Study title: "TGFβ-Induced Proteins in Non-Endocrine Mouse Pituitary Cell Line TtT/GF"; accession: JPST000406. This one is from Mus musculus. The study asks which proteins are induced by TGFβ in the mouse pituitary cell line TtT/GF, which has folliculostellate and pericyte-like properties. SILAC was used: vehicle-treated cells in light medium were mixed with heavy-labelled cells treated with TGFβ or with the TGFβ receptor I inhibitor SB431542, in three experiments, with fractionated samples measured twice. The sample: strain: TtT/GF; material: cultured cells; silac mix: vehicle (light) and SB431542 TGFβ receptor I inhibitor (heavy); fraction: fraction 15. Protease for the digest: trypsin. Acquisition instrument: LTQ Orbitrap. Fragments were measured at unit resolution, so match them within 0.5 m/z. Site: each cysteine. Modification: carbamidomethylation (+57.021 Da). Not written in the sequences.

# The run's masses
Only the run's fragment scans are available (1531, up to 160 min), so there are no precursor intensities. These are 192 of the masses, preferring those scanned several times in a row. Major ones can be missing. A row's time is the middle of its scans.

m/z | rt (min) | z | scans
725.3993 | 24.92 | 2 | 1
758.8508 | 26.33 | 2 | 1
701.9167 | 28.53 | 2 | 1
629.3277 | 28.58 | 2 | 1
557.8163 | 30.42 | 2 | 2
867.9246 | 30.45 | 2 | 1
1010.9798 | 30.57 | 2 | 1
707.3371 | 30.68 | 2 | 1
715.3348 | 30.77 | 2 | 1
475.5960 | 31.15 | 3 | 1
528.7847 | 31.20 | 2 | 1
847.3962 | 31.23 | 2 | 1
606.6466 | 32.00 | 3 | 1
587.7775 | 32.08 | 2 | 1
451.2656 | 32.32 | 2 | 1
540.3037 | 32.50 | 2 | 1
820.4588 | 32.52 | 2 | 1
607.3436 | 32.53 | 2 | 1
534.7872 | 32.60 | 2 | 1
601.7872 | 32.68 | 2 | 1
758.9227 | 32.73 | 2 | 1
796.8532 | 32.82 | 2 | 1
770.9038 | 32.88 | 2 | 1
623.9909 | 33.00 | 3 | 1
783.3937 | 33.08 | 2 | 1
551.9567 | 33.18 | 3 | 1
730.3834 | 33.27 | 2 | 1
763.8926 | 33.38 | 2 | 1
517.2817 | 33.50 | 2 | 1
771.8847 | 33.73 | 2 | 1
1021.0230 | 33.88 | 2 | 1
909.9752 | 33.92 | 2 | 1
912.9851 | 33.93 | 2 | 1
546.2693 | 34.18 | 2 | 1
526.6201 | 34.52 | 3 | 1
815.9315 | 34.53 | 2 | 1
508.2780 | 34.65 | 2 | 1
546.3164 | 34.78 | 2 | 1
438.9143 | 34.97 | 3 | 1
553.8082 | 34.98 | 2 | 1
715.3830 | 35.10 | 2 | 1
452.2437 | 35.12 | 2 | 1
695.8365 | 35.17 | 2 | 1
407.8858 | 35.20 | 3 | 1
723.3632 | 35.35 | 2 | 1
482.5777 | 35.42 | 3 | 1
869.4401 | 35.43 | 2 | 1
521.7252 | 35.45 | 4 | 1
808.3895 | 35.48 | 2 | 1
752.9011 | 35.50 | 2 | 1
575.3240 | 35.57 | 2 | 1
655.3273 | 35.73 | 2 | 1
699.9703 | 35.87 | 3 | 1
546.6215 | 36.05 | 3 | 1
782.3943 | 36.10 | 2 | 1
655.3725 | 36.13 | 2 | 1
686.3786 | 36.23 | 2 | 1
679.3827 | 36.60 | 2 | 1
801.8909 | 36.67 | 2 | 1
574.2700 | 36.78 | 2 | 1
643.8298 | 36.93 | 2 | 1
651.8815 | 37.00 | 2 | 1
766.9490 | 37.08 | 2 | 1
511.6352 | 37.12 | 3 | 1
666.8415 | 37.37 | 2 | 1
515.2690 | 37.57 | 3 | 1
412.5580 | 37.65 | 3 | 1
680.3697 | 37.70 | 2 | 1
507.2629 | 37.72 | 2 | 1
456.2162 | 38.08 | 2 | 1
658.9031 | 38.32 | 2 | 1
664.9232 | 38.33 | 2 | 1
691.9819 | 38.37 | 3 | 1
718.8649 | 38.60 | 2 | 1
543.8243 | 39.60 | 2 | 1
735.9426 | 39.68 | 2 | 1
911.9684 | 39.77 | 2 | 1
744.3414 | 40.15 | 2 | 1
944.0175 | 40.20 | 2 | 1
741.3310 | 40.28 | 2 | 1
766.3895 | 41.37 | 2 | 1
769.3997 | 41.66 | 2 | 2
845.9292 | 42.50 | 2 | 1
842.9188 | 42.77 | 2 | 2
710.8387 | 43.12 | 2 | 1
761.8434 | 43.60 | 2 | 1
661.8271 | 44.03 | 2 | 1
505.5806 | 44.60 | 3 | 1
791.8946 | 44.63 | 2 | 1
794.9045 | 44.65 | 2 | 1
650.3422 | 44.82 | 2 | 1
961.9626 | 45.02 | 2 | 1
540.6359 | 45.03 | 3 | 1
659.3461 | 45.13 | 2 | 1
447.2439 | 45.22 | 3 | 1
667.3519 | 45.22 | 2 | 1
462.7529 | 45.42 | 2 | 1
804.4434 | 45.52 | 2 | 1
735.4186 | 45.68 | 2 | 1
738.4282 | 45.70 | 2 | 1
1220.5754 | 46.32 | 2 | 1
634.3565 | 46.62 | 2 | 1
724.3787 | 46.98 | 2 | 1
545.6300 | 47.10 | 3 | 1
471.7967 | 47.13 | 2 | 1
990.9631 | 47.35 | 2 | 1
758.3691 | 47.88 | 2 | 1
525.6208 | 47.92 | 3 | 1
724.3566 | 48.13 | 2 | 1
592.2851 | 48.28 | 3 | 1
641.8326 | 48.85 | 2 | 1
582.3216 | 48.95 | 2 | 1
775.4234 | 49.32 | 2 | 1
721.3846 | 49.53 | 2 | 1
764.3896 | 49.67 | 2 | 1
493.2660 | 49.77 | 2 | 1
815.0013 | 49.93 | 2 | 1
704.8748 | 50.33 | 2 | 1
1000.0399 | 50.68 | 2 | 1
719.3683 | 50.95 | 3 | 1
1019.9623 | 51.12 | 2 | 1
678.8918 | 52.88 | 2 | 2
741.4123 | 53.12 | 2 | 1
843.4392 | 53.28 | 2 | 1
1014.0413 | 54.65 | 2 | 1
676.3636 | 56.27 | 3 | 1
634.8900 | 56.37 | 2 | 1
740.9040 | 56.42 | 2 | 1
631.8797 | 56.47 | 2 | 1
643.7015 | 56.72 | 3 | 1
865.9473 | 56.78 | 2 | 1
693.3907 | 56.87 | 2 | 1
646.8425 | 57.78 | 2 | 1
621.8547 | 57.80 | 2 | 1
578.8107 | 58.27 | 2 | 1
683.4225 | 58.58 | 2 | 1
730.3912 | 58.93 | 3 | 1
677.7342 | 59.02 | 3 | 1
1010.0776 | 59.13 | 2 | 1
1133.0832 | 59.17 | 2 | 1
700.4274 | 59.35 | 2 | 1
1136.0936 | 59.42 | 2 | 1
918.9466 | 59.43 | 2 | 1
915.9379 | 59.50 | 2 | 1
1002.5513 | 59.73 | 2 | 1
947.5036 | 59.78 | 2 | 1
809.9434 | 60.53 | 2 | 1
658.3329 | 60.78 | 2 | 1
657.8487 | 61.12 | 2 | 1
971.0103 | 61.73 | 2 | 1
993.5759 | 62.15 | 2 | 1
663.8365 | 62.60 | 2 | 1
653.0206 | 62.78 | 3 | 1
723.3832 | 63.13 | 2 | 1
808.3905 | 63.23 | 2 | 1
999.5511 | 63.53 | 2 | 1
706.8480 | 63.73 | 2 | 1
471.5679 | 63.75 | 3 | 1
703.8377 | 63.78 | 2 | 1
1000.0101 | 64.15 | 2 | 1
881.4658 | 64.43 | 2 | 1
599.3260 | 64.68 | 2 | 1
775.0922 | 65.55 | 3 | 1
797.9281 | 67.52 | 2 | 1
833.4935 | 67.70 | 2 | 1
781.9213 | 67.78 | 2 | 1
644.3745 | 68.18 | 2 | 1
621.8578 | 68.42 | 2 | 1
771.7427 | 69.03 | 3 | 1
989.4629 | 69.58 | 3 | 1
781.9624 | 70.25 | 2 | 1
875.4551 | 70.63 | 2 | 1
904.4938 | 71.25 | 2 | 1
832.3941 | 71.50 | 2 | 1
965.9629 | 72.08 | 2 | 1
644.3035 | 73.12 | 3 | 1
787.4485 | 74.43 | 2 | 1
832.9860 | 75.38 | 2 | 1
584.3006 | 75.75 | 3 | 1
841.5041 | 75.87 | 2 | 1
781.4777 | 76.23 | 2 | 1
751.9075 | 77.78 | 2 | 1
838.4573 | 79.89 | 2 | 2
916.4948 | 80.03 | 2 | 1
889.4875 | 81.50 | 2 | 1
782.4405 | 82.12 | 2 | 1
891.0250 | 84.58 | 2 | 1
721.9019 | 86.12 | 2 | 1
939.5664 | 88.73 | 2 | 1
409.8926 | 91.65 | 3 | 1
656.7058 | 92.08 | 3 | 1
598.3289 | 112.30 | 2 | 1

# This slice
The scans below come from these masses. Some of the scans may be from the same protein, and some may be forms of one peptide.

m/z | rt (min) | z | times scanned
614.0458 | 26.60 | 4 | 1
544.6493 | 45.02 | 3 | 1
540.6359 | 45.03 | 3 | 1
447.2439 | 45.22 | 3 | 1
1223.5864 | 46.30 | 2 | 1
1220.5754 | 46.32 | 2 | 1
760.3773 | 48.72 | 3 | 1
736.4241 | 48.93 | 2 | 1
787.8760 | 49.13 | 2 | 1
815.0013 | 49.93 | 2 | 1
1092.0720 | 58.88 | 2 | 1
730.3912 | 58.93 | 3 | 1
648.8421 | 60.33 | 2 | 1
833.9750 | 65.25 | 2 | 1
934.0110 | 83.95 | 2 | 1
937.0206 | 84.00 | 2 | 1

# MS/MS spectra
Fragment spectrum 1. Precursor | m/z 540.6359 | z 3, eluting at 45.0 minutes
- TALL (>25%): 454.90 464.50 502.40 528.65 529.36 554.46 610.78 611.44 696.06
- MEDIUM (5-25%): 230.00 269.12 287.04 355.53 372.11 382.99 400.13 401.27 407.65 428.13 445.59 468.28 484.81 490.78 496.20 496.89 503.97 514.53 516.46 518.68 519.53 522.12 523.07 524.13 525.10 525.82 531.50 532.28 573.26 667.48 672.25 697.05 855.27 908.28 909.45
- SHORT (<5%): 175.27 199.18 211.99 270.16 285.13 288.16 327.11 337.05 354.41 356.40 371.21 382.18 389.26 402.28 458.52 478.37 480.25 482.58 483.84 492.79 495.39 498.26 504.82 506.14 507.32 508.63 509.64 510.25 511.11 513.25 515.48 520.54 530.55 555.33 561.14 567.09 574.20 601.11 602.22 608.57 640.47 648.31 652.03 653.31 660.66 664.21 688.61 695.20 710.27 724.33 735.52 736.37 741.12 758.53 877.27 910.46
Candidate: DNGLLAKPTHGDIIR
Probability correct: 99%
Protein: Ornithine aminotransferase, mitochondrial (Oat, P29758)
Identified fragments: b2 at 230.00; b3 at 287.04; b4 at 400.13; y3 at 401.27; y3 iso1 at 402.28; y8++ at 454.90; y13+++ at 464.50; y14+++ at 502.40; b5 at 513.25; y4 at 516.46; y9++ at 518.68; y10++ at 554.46; y5 at 573.26; y5 iso1 at 574.20; y11++ or b12++ at 610.78; y12++ at 667.48; y13++ at 696.06; y6 at 710.27; y8 at 908.28; y8 iso1 at 909.45

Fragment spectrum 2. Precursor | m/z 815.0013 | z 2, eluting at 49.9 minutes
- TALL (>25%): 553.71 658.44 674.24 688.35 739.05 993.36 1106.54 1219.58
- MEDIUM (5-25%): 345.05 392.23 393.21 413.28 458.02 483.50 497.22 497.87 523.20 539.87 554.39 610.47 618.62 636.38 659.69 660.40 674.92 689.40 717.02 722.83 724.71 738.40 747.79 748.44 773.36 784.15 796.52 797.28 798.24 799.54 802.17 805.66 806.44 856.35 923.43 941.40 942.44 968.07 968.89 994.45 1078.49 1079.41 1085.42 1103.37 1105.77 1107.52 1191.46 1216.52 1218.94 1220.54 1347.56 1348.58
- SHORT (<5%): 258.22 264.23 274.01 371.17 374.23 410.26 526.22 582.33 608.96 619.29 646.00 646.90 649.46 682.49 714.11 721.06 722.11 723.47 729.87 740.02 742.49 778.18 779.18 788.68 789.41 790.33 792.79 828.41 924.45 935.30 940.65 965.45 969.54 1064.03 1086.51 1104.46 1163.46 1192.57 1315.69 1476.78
Candidate: ALEVIR(+6.02)PAHILQEK(+6.02)
Probability correct: 99%
Protein: Eukaryotic translation initiation factor 3 subunit A (Eif3a, P23116)
Identified fragments: b7++ at 393.21; b9++ at 497.22; y4 at 523.20; b5 at 526.22; b10++ at 553.71; b11++ at 610.47; y5-NH3 at 619.29; y5 at 636.38; y11++ at 658.44; b12++ at 674.24; b6 at 688.35; b6 iso1 at 689.40; y12++ at 722.83; b13++ at 739.05; y6 at 773.36; prec-H2O++ at 805.66; a8 at 828.41; b8 at 856.35; y8-H2O at 923.43; y8 at 941.40; y8 iso1 at 942.44; a9 at 965.45; b9 at 993.36; b9 iso1 at 994.45; a10 at 1078.49; y9-H2O at 1085.42; y9 at 1103.37; y9 iso1 at 1104.46; b10 at 1106.54; b10 iso1 at 1107.52; y10 at 1216.52; b11 at 1219.58; b11 iso1 at 1220.54; y11 at 1315.69; b12 at 1347.56; b12 iso1 at 1348.58; b13 at 1476.78

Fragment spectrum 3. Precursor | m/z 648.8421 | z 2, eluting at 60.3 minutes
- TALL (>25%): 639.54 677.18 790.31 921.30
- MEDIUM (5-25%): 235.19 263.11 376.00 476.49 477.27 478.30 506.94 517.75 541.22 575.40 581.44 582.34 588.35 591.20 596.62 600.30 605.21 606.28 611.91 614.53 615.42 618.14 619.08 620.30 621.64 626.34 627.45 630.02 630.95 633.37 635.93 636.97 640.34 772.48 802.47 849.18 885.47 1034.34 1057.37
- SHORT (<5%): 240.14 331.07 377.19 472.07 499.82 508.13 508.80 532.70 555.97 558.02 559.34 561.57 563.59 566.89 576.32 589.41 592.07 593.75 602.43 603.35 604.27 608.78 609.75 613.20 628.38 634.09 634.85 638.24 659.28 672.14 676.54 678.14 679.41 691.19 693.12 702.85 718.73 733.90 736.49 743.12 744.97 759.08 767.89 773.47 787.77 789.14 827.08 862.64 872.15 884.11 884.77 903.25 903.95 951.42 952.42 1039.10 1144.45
Candidate: DFLMLAQTHSK(+6.02)
Probability correct: 99%
Protein: Oxysterol-binding protein 1 (Osbp, Q3B7Z2)
Identified fragments: a2 at 235.19; y2 at 240.14; b2 at 263.11; b3 at 376.00; b4 at 506.94; b4 iso1 at 508.13; y9++ at 517.75; y10++ at 591.20; y5 at 606.28; b5 at 620.30; prec-H2O++ at 639.54; y6-H2O at 659.28; y6 at 677.18; y6 iso1 at 678.14; b6 at 691.19; y7 at 790.31; y8 at 921.30; y9 at 1034.34; b9 at 1057.37; b10 at 1144.45

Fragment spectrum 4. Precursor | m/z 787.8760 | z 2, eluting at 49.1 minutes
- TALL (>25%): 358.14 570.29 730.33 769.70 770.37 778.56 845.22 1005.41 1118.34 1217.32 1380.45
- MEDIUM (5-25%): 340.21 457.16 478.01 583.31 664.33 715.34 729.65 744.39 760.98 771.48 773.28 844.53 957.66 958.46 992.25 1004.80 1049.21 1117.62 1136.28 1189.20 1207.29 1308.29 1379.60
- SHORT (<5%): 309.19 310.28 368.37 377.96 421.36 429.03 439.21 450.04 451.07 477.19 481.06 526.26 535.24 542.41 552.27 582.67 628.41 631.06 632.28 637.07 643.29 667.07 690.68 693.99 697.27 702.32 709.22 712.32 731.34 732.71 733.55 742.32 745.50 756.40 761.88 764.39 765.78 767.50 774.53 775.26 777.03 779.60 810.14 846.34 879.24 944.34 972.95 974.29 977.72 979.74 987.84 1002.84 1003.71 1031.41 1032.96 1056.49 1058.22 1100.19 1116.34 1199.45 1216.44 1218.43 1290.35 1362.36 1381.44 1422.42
Candidate: GHYVLCDFGSATNK(+6.02)
Probability correct: 99%
Protein: AP2-associated protein kinase 1 (Aak1, Q3UHJ0)
Identified fragments: b3-H2O at 340.21; b3 at 358.14; a4 at 429.03; b4 at 457.16; y5 at 526.26; b5-H2O at 552.27; b5 at 570.29; y6 at 583.31; a6 at 702.32; y7 at 730.33; y7 iso1 at 731.34; prec-H2O++ at 778.56; y8 or b7 at 845.22; b8-H2O at 974.29; b8 at 992.25; y9 at 1005.41; b9-H2O at 1031.41; b9 at 1049.21; y10 at 1118.34; b10 at 1136.28; y11-H2O at 1199.45; b11 at 1207.29; y11 at 1217.32; y11 iso1 at 1218.43; b12-H2O at 1290.35; b12 at 1308.29; y12 at 1380.45; y12 iso1 at 1381.44; b13 at 1422.42

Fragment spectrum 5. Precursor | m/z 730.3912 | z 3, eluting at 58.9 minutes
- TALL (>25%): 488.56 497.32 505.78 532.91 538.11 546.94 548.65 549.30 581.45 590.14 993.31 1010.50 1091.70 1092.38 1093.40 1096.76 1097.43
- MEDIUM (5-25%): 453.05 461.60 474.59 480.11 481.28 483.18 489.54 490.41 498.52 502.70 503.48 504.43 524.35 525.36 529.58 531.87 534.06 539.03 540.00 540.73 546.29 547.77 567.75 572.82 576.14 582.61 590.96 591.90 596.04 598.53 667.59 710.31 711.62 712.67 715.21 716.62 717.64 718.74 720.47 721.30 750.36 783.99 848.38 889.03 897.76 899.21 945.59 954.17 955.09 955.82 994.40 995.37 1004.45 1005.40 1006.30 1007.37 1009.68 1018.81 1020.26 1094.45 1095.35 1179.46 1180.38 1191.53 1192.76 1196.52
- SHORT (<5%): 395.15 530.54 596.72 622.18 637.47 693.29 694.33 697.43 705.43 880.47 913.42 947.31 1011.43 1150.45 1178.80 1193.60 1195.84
Candidate: LGHVVMGNNAVSPYQQVIEK(+6.02)
Probability correct: 99%
Protein: Eukaryotic translation initiation factor 3 subunit E (Eif3e, P60229)
Identified fragments: y3 at 395.15; b10++ at 497.32; y8++ at 505.78; b11++ at 546.94; y9++ at 549.30; b12++ at 590.14; y5 at 622.18; b7 at 694.33; b14++ at 720.47; y6 at 750.36; b16++ at 848.38; b17++ at 897.76; y7 at 913.42; b18-H2O++ at 945.59; b10 at 993.31; b10 iso1 at 994.40; y8 at 1010.50; y8 iso1 at 1011.43; b19++ at 1018.81; b11 at 1092.38; b11 iso1 at 1093.40; y9 at 1097.43; b12 at 1179.46; b12 iso1 at 1180.38; y10 at 1196.52

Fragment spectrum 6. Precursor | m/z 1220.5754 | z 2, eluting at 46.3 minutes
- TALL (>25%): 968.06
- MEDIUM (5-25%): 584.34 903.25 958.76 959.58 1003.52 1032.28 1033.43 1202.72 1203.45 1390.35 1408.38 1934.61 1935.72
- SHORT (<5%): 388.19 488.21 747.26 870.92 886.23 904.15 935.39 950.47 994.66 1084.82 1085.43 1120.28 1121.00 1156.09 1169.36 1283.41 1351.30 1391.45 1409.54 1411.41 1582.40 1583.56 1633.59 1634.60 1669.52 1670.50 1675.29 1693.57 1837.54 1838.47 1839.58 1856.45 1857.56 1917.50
Candidate: EAAYAPPASGNQNHPGMYPVSGPK
Probability correct: 99%
Protein: Lipoma-preferred partner homolog (Lpp, Q8BFW7)
Identified fragments: y6 at 584.34; y7 at 747.26; y17++ at 870.92; y9 at 935.39; y19-H2O++ at 958.76; y19-NH3++ at 959.58; y19++ at 968.06; y20++ at 1003.52; y10 at 1032.28; y10 iso1 at 1033.43; y21++ at 1084.82; y22++ at 1120.28; y23++ at 1156.09; y11 at 1169.36; b14-H2O at 1390.35; b14 at 1408.38; b14 iso1 at 1409.54; y15 at 1582.40; y15 iso1 at 1583.56; y16 at 1669.52; y16 iso1 at 1670.50; b17 at 1693.57; y18 at 1837.54; b18-H2O at 1838.47; b18 at 1856.45; b18 iso1 at 1857.56; y19 at 1934.61

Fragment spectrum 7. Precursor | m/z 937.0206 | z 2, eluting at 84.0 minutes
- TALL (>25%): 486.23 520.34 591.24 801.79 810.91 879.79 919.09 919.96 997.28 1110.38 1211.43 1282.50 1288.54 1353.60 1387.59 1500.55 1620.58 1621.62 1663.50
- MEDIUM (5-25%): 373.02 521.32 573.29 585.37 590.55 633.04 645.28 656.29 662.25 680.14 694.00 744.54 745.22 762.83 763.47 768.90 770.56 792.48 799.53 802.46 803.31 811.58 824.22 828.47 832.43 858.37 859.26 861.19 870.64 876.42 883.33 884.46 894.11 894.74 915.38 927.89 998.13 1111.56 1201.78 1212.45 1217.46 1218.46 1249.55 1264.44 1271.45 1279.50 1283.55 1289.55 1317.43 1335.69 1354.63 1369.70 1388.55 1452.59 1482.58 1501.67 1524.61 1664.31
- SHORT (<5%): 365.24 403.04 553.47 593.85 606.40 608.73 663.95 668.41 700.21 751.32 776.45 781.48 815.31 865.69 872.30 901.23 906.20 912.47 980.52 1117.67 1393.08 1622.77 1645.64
Candidate: DHPAVAATLNNLAVLYGK(+6.02)
Probability correct: 99%
Protein: Kinesin light chain 1 (Klc1, O88447) (or a close relative)
Identified fragments: y3 at 373.02; b4-H2O at 403.04; y4 at 486.23; b5 at 520.34; b5 iso1 at 521.32; b6-H2O at 573.29; y5 at 585.37; b6 at 591.24; y11++ at 606.40; y6 at 656.29; b7 at 662.25; b8-H2O at 745.22; y7-H2O at 751.32; y16++ at 810.91; b16++ at 832.43; b9-H2O at 858.37; b9-H2O iso1 at 859.26; b9 at 876.42; y17++ at 879.79; y8 at 883.33; y8 iso1 at 884.46; prec-H2O++ at 927.89; y9-NH3 at 980.52; y9 at 997.28; y9 iso1 at 998.13; y10 at 1110.38; y10 iso1 at 1111.56; y11 at 1211.43; y11 iso1 at 1212.45; b12 at 1217.46; b12 iso1 at 1218.46; y12-H2O at 1264.44; b13-NH3 at 1271.45; y12 at 1282.50; y12 iso1 at 1283.55; b13 at 1288.54; b13 iso1 at 1289.55; y13-H2O at 1335.69; y13 at 1353.60; y13 iso1 at 1354.63; b14-H2O at 1369.70; b14 at 1387.59; b14 iso1 at 1388.55; y14 at 1452.59; b15-H2O at 1482.58; b15 at 1500.55; b15 iso1 at 1501.67; y16 at 1620.58; y16 iso1 at 1621.62; b16-H2O at 1645.64; b16 at 1663.50; b16 iso1 at 1664.31

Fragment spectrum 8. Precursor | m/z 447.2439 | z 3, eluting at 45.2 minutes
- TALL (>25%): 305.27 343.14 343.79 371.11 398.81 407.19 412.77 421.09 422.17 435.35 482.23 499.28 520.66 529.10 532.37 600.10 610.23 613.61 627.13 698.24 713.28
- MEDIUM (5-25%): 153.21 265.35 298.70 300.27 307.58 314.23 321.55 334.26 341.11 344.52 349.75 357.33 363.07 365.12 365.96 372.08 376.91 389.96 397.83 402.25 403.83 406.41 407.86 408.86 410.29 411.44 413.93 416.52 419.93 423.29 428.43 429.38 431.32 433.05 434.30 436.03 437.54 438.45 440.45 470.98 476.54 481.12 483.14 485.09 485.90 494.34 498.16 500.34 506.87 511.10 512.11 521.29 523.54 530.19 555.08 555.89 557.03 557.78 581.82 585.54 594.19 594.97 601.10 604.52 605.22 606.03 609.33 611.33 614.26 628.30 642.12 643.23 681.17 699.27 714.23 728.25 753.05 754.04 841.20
Candidate: LYHDIAQQAFK(+6.02)
Probability correct: 99%
Protein: Eukaryotic translation initiation factor 3 subunit A (Eif3a, P23116)
Identified fragments: y5++ at 314.23; b5++ at 321.55; y6++ at 349.75; b6++ at 357.33; y3 at 371.11; y3 iso1 at 372.08; b7++ at 421.09; y4-H2O at 481.12; b8++ at 485.09; y4 at 499.28; y4 iso1 at 500.34; b4-H2O at 511.10; b9++ at 520.66; b4 at 529.10; b4 iso1 at 530.19; y9++ at 532.37; b10++ at 594.19; y10++ at 613.61; y5 at 627.13; y5 iso1 at 628.30; b5 at 642.12; b5 iso1 at 643.23; y6 at 698.24; y6 iso1 at 699.27; b6 at 713.28; b6 iso1 at 714.23; b7 at 841.20

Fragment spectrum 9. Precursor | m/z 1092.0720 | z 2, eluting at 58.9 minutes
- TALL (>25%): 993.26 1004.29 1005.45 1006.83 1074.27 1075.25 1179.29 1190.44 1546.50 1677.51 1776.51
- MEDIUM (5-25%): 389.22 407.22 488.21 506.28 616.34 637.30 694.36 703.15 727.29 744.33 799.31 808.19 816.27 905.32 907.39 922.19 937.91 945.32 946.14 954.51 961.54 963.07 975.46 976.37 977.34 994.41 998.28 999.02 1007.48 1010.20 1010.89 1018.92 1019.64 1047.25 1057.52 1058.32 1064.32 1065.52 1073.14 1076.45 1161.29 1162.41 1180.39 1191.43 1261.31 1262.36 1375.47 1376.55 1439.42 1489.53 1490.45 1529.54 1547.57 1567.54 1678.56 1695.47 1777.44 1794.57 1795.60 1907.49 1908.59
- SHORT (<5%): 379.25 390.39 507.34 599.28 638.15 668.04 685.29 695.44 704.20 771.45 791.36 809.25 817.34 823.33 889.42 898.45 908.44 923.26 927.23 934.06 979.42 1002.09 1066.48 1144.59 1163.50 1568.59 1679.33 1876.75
Relative to scan 5, the neutral mass is about 6.02 Da lighter. Shared peaks include scan 5's b10, b12 and b19++. Moved by the same mass: scan 5's y5 to 616.34, y6 to 744.33, y7 to 907.39, y8 to 1004.29, y10 to 1190.44.
Candidate: LGHVVMGNNAVSPYQQVIEK
Probability correct: 99%
Protein: Eukaryotic translation initiation factor 3 subunit E (Eif3e, P60229)
Identified fragments: y3 or b4-H2O at 389.22; b4 at 407.22; y4 or b5-H2O at 488.21; b5 at 506.28; b5 iso1 at 507.34; y5 at 616.34; b6 at 637.30; b6 iso1 at 638.15; y6 at 744.33; b8 at 808.19; b8 iso1 at 809.25; b9-NH3 at 905.32; y7 at 907.39; y7 iso1 at 908.44; b9 at 922.19; b9 iso1 at 923.26; b10 at 993.26; b10 iso1 at 994.41; y8 at 1004.29; y8 iso1 at 1005.45; y18++ at 1006.83; b19++ at 1018.92; a11 at 1064.32; b11-H2O or y9-NH3 at 1074.27; b11-NH3 at 1075.25; b11-NH3 iso1 at 1076.45; b12-H2O at 1161.29; b12 at 1179.29; b12 iso1 at 1180.39; y10 at 1190.44; y10 iso1 at 1191.43; y11 at 1261.31; y11 iso1 at 1262.36; y12 at 1375.47; y12 iso1 at 1376.55; b14 at 1439.42; y13 at 1489.53; y13 iso1 at 1490.45; y14-NH3 at 1529.54; y14 at 1546.50; y14 iso1 at 1547.57; b15 at 1567.54; b15 iso1 at 1568.59; y15 at 1677.51; b16 at 1695.47; y16 or b17-H2O at 1776.51; b17 at 1794.57; b17 iso1 at 1795.60

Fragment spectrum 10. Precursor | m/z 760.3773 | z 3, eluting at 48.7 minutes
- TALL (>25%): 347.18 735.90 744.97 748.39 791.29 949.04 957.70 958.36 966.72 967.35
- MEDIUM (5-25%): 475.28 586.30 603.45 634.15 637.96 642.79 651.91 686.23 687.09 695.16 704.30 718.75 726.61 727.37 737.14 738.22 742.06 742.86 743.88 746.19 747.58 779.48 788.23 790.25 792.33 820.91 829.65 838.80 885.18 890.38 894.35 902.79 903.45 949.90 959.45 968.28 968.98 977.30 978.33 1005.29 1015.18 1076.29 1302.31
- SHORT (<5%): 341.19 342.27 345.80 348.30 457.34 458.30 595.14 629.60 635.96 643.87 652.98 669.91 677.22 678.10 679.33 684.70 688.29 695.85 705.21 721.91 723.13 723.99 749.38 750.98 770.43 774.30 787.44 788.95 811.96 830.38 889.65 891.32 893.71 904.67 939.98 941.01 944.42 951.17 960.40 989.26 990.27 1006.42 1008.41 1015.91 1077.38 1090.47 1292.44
Candidate: METTHSFGNPSISVSTQQPPK(+6.02)
Probability correct: 99%
Protein: Lipoma-preferred partner homolog (Lpp, Q8BFW7)
Identified fragments: y3 at 347.18; y4 at 475.28; b12-H2O++ at 642.79; b12++ at 651.91; b13++ or y13++ at 695.16; y6 at 704.30; y6 iso1 at 705.21; b14-H2O++ at 735.90; b14++ at 744.97; b15-H2O++ at 779.48; y7 at 791.29; y7 iso1 at 792.33; y8 at 890.38; b17-NH3++ or b17-H2O++ at 894.35; b17++ at 902.79; b18-H2O++ or b18-NH3++ at 958.36; b18++ at 966.72; y9 or a9 at 977.30; b9 at 1005.29; b9 iso1 at 1006.42; y10 at 1090.47

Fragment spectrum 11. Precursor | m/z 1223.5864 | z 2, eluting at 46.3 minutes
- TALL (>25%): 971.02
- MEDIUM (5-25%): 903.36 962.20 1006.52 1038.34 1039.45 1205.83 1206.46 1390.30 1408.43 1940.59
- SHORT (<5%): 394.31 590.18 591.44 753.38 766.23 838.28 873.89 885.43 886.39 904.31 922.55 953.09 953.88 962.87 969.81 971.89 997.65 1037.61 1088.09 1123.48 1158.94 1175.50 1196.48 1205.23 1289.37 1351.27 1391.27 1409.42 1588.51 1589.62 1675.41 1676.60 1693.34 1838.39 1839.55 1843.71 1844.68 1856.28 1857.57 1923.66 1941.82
Relative to scan 6, the neutral mass is about 6.02 Da heavier. Recurring here: scan 6's b14. Shifted by that mass, divided by the ion's charge: scan 6's y6 to 590.18, y10 to 1038.34, y11 to 1175.50, y15 to 1588.51, y17++ to 873.89.
Candidate: EAAYAPPASGNQNHPGMYPVSGPK(+6.02)
Probability correct: 99%
Protein: Lipoma-preferred partner homolog (Lpp, Q8BFW7)
Identified fragments: y6 at 590.18; y17++ at 873.89; y19-H2O++ or y19-NH3++ at 962.20; y19++ at 971.02; y20++ at 1006.52; y10 at 1038.34; y10 iso1 at 1039.45; y21++ at 1088.09; y22++ at 1123.48; y23++ at 1158.94; y11 at 1175.50; b14-H2O at 1390.30; b14-H2O iso1 at 1391.27; b14 at 1408.43; b14 iso1 at 1409.42; y15 at 1588.51; y15 iso1 at 1589.62; b17-H2O at 1675.41; b18-NH3 at 1839.55; y18 at 1843.71; y18 iso1 at 1844.68; y19 at 1940.59

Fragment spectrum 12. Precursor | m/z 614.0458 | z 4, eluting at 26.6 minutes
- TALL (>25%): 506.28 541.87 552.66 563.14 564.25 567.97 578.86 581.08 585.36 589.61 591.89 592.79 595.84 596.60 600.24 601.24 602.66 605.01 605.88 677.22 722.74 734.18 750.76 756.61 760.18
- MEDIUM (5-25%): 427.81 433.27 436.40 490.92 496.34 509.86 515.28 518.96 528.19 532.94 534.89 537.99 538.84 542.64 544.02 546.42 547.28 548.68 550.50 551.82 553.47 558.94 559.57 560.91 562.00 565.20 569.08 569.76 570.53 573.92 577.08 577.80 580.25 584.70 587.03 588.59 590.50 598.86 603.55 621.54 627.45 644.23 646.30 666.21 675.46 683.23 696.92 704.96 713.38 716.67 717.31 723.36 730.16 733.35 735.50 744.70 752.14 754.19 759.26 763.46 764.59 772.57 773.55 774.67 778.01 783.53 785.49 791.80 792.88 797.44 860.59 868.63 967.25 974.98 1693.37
Candidate: VSTHDQELGHLNNHHNGGPGGGGR(+6.02)
Probability correct: 99%
Protein: EMILIN-1 (Emilin1, Q99K41)
Identified fragments: y6 at 506.28; b10++ at 552.66; y12++ at 562.00; y7 at 563.14; y7 iso1 at 564.25; y18+++ at 595.84; b12++ at 666.21; y14++ at 675.46; y20+++ at 677.22; y21-H2O+++ at 716.67; y21+++ at 722.74; b13++ at 723.36; y9 at 734.18; y22+++ at 756.61; y16++ at 772.57; y23+++ at 785.49; b14++ at 791.80; b15++ at 860.59; b9 at 967.25

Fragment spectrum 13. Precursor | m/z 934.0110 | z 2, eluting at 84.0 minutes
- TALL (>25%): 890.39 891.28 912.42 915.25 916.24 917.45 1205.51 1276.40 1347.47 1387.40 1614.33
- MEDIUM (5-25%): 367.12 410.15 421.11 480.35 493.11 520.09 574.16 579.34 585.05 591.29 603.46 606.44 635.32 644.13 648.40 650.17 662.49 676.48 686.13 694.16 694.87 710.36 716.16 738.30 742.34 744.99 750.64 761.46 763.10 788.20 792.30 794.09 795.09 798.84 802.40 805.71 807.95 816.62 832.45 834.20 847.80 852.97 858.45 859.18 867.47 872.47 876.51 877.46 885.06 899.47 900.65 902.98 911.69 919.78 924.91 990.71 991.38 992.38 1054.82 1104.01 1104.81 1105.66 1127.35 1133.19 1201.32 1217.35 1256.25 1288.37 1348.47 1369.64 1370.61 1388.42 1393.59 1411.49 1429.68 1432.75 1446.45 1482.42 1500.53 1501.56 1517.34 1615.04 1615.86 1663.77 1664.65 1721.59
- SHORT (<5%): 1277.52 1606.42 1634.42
Against scan 7, the neutral mass is about 6.02 Da lighter. Recurring here: scan 7's b5, b12, b13, b14, b15 and b16. Shifted by that mass: that scan's y3 to 367.12, y5 to 579.34, y6 to 650.17, y9 to 991.38, y11 to 1205.51.
Candidate: DHPAVAATLNNLAVLYGK
Probability correct: 99%
Protein: Kinesin light chain 1 (Klc1, O88447) (or a close relative)
Identified fragments: y3 at 367.12; b4 at 421.11; b5 at 520.09; y5 at 579.34; b7-H2O at 644.13; y6 at 650.17; b8-H2O at 744.99; b8 or y7 at 763.10; y16++ at 807.95; prec-H2O++ at 924.91; y9 at 991.38; y9 iso1 at 992.38; y11 at 1205.51; b12 at 1217.35; y12 at 1276.40; y12 iso1 at 1277.52; b13 at 1288.37; y13 at 1347.47; y13 iso1 at 1348.47; b14-H2O at 1369.64; b14 at 1387.40; b14 iso1 at 1388.42; y14 at 1446.45; b15-H2O at 1482.42; b15 at 1500.53; b15 iso1 at 1501.56; b16 at 1663.77; b16 iso1 at 1664.65

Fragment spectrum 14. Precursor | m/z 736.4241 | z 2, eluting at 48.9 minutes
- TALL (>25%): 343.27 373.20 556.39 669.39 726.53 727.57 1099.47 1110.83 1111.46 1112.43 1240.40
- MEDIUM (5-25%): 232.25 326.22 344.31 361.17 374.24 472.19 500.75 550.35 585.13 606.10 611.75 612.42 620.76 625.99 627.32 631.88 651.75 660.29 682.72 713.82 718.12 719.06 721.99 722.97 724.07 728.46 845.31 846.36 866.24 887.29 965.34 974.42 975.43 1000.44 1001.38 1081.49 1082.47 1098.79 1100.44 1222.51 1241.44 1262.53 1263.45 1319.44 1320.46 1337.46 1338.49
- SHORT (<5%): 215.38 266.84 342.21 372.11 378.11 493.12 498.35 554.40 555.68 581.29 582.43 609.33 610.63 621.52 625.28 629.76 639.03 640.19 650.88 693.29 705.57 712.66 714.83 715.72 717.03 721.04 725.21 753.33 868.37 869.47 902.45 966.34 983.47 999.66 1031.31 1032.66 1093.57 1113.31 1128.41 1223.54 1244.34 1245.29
Candidate: K(+6.02)PEHELFLVYGK(+6.02)
Probability correct: 99%
Protein: Prolow-density lipoprotein receptor-related protein 1 (Lrp1, Q91ZX7)
Identified fragments: b3 at 361.17; y3 at 373.20; y3 iso1 at 374.24; y4 at 472.19; b9++ at 550.35; y9++ at 556.39; y5 at 585.13; y10-H2O++ at 611.75; y10++ at 620.76; b5 at 627.32; b10++ at 631.88; b11++ or y11-H2O++ at 660.29; y11++ at 669.39; prec-H2O++ at 727.57; y7 at 845.31; y7 iso1 at 846.36; b7 at 887.29; y8 at 974.42; y8 iso1 at 975.43; b8-NH3 at 983.47; b8 at 1000.44; b8 iso1 at 1001.38; b9-H2O at 1081.49; b9 at 1099.47; b9 iso1 at 1100.44; y9 at 1111.46; y9 iso1 at 1112.43; y10-H2O at 1222.51; y10 at 1240.40; y10 iso1 at 1241.44; b10 at 1262.53; b10 iso1 at 1263.45; y11 at 1337.46; y11 iso1 at 1338.49

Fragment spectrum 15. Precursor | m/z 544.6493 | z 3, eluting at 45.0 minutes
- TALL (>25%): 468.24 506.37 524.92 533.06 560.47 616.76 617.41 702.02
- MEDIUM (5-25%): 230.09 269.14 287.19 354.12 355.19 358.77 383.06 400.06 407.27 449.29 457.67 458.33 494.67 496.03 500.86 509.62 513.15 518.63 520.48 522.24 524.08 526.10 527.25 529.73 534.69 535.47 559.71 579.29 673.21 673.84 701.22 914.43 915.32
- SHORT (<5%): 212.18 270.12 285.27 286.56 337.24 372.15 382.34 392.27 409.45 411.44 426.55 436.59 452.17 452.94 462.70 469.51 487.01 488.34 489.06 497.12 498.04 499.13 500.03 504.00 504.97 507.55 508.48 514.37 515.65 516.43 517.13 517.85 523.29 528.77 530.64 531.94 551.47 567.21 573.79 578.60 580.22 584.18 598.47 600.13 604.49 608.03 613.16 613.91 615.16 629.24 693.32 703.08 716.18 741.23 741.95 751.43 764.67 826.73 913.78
Relative to scan 1, the neutral mass is about 12.04 Da heavier. The peaks in common include scan 1's b2 and b5. Moved by the same mass, divided by the ion's charge: scan 1's y9++ to 524.92, y10++ to 560.47, y12++ to 673.21, y13++ to 702.02, y13+++ to 468.24.
Candidate: DNGLLAK(+6.02)PTHGDIIR(+6.02)
Probability correct: 99%
Protein: Ornithine aminotransferase, mitochondrial (Oat, P29758)
Identified fragments: b2 at 230.09; y3 at 407.27; y8++ at 457.67; y13+++ at 468.24; y14+++ at 506.37; b5 at 513.15; y4 at 522.24; y4 iso1 at 523.29; y9++ at 524.92; b10++ at 527.25; y10++ at 560.47; y5 at 579.29; y5 iso1 at 580.22; y11++ at 616.76; y12++ at 673.21; y13++ at 702.02; y8 at 914.43; y8 iso1 at 915.32

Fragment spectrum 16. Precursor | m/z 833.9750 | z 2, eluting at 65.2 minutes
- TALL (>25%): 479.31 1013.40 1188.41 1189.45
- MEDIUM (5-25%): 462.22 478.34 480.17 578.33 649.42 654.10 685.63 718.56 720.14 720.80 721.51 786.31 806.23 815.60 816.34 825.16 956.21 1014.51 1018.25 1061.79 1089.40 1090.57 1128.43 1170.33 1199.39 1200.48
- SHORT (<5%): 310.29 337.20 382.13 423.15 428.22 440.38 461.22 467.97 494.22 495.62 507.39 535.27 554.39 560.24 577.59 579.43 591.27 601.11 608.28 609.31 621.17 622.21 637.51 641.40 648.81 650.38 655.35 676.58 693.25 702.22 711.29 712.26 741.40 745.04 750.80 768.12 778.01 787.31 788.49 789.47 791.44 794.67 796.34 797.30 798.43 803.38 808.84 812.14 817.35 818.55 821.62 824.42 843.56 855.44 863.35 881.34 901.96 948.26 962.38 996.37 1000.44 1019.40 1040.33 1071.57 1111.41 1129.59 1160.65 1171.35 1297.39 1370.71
Candidate: LLAGLADGLGHAVPNSR(+6.02)
Probability correct: 99%
Protein: Large ribosomal subunit protein mL50 (Mrpl50, Q8VDT9)
Identified fragments: b4-H2O at 337.20; y3 at 382.13; y4 at 479.31; y4 iso1 at 480.17; y5-H2O at 560.24; y5 at 578.33; y5 iso1 at 579.43; y6 at 649.42; y6 iso1 at 650.38; b7 at 654.10; y14++ at 685.63; b8-H2O at 693.25; b8 at 711.29; y15++ at 720.80; y7 at 786.31; y7 iso1 at 787.31; b9 at 824.42; b10-H2O at 863.35; b10 at 881.34; y10 at 1013.40; y10 iso1 at 1014.51; b11 at 1018.25; b11 iso1 at 1019.40; b12-H2O at 1071.57; b12 at 1089.40; b12 iso1 at 1090.57; y11 at 1128.43; y11 iso1 at 1129.59; b13 at 1188.41; b13 iso1 at 1189.45; y12 at 1199.39; y12 iso1 at 1200.48

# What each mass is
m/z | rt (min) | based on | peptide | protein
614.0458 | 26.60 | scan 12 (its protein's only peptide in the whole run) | VSTHDQELGHLNNHHNGGPGGGGR(+6.02) | Emilin1 (rests on one peptide)
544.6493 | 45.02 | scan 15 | DNGLLAK(+6.02)PTHGDIIR(+6.02) | Oat
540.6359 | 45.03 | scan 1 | DNGLLAKPTHGDIIR | Oat
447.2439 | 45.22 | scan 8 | LYHDIAQQAFK(+6.02) | Eif3a
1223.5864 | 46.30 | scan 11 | EAAYAPPASGNQNHPGMYPVSGPK(+6.02) | Lpp
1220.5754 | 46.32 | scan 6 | EAAYAPPASGNQNHPGMYPVSGPK | Lpp
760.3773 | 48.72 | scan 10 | METTHSFGNPSISVSTQQPPK(+6.02) | Lpp
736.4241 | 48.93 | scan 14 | K(+6.02)PEHELFLVYGK(+6.02) | Lrp1
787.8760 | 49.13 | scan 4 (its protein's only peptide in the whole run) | GHYVLCDFGSATNK(+6.02) | Aak1 (rests on one peptide)
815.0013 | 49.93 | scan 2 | ALEVIR(+6.02)PAHILQEK(+6.02) | Eif3a
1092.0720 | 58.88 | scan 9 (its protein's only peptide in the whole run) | LGHVVMGNNAVSPYQQVIEK | Eif3e (rests on one peptide)
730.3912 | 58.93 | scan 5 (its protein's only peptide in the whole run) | LGHVVMGNNAVSPYQQVIEK(+6.02) | Eif3e (rests on one peptide)
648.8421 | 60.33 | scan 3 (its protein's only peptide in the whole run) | DFLMLAQTHSK(+6.02) | Osbp (rests on one peptide)
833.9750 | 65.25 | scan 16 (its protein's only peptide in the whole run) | LLAGLADGLGHAVPNSR(+6.02) | Mrpl50 (rests on one peptide)
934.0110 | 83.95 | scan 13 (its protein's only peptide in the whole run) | DHPAVAATLNNLAVLYGK | Klc1 (or a close relative) (rests on one peptide)
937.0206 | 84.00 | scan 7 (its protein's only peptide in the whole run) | DHPAVAATLNNLAVLYGK(+6.02) | Klc1 (or a close relative) (rests on one peptide)

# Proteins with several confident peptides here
- Scans 2 and 8: 2 peptides of Eukaryotic translation initiation factor 3 subunit A (Eif3a, P23116). These scans cover residues 173-183 and 533-546 of its 1344 residues.
- Scans 6, 10 and 11: 2 peptides of Lipoma-preferred partner homolog (Lpp, Q8BFW7). These scans cover residues 23-43 and 330-353 of its 613 residues.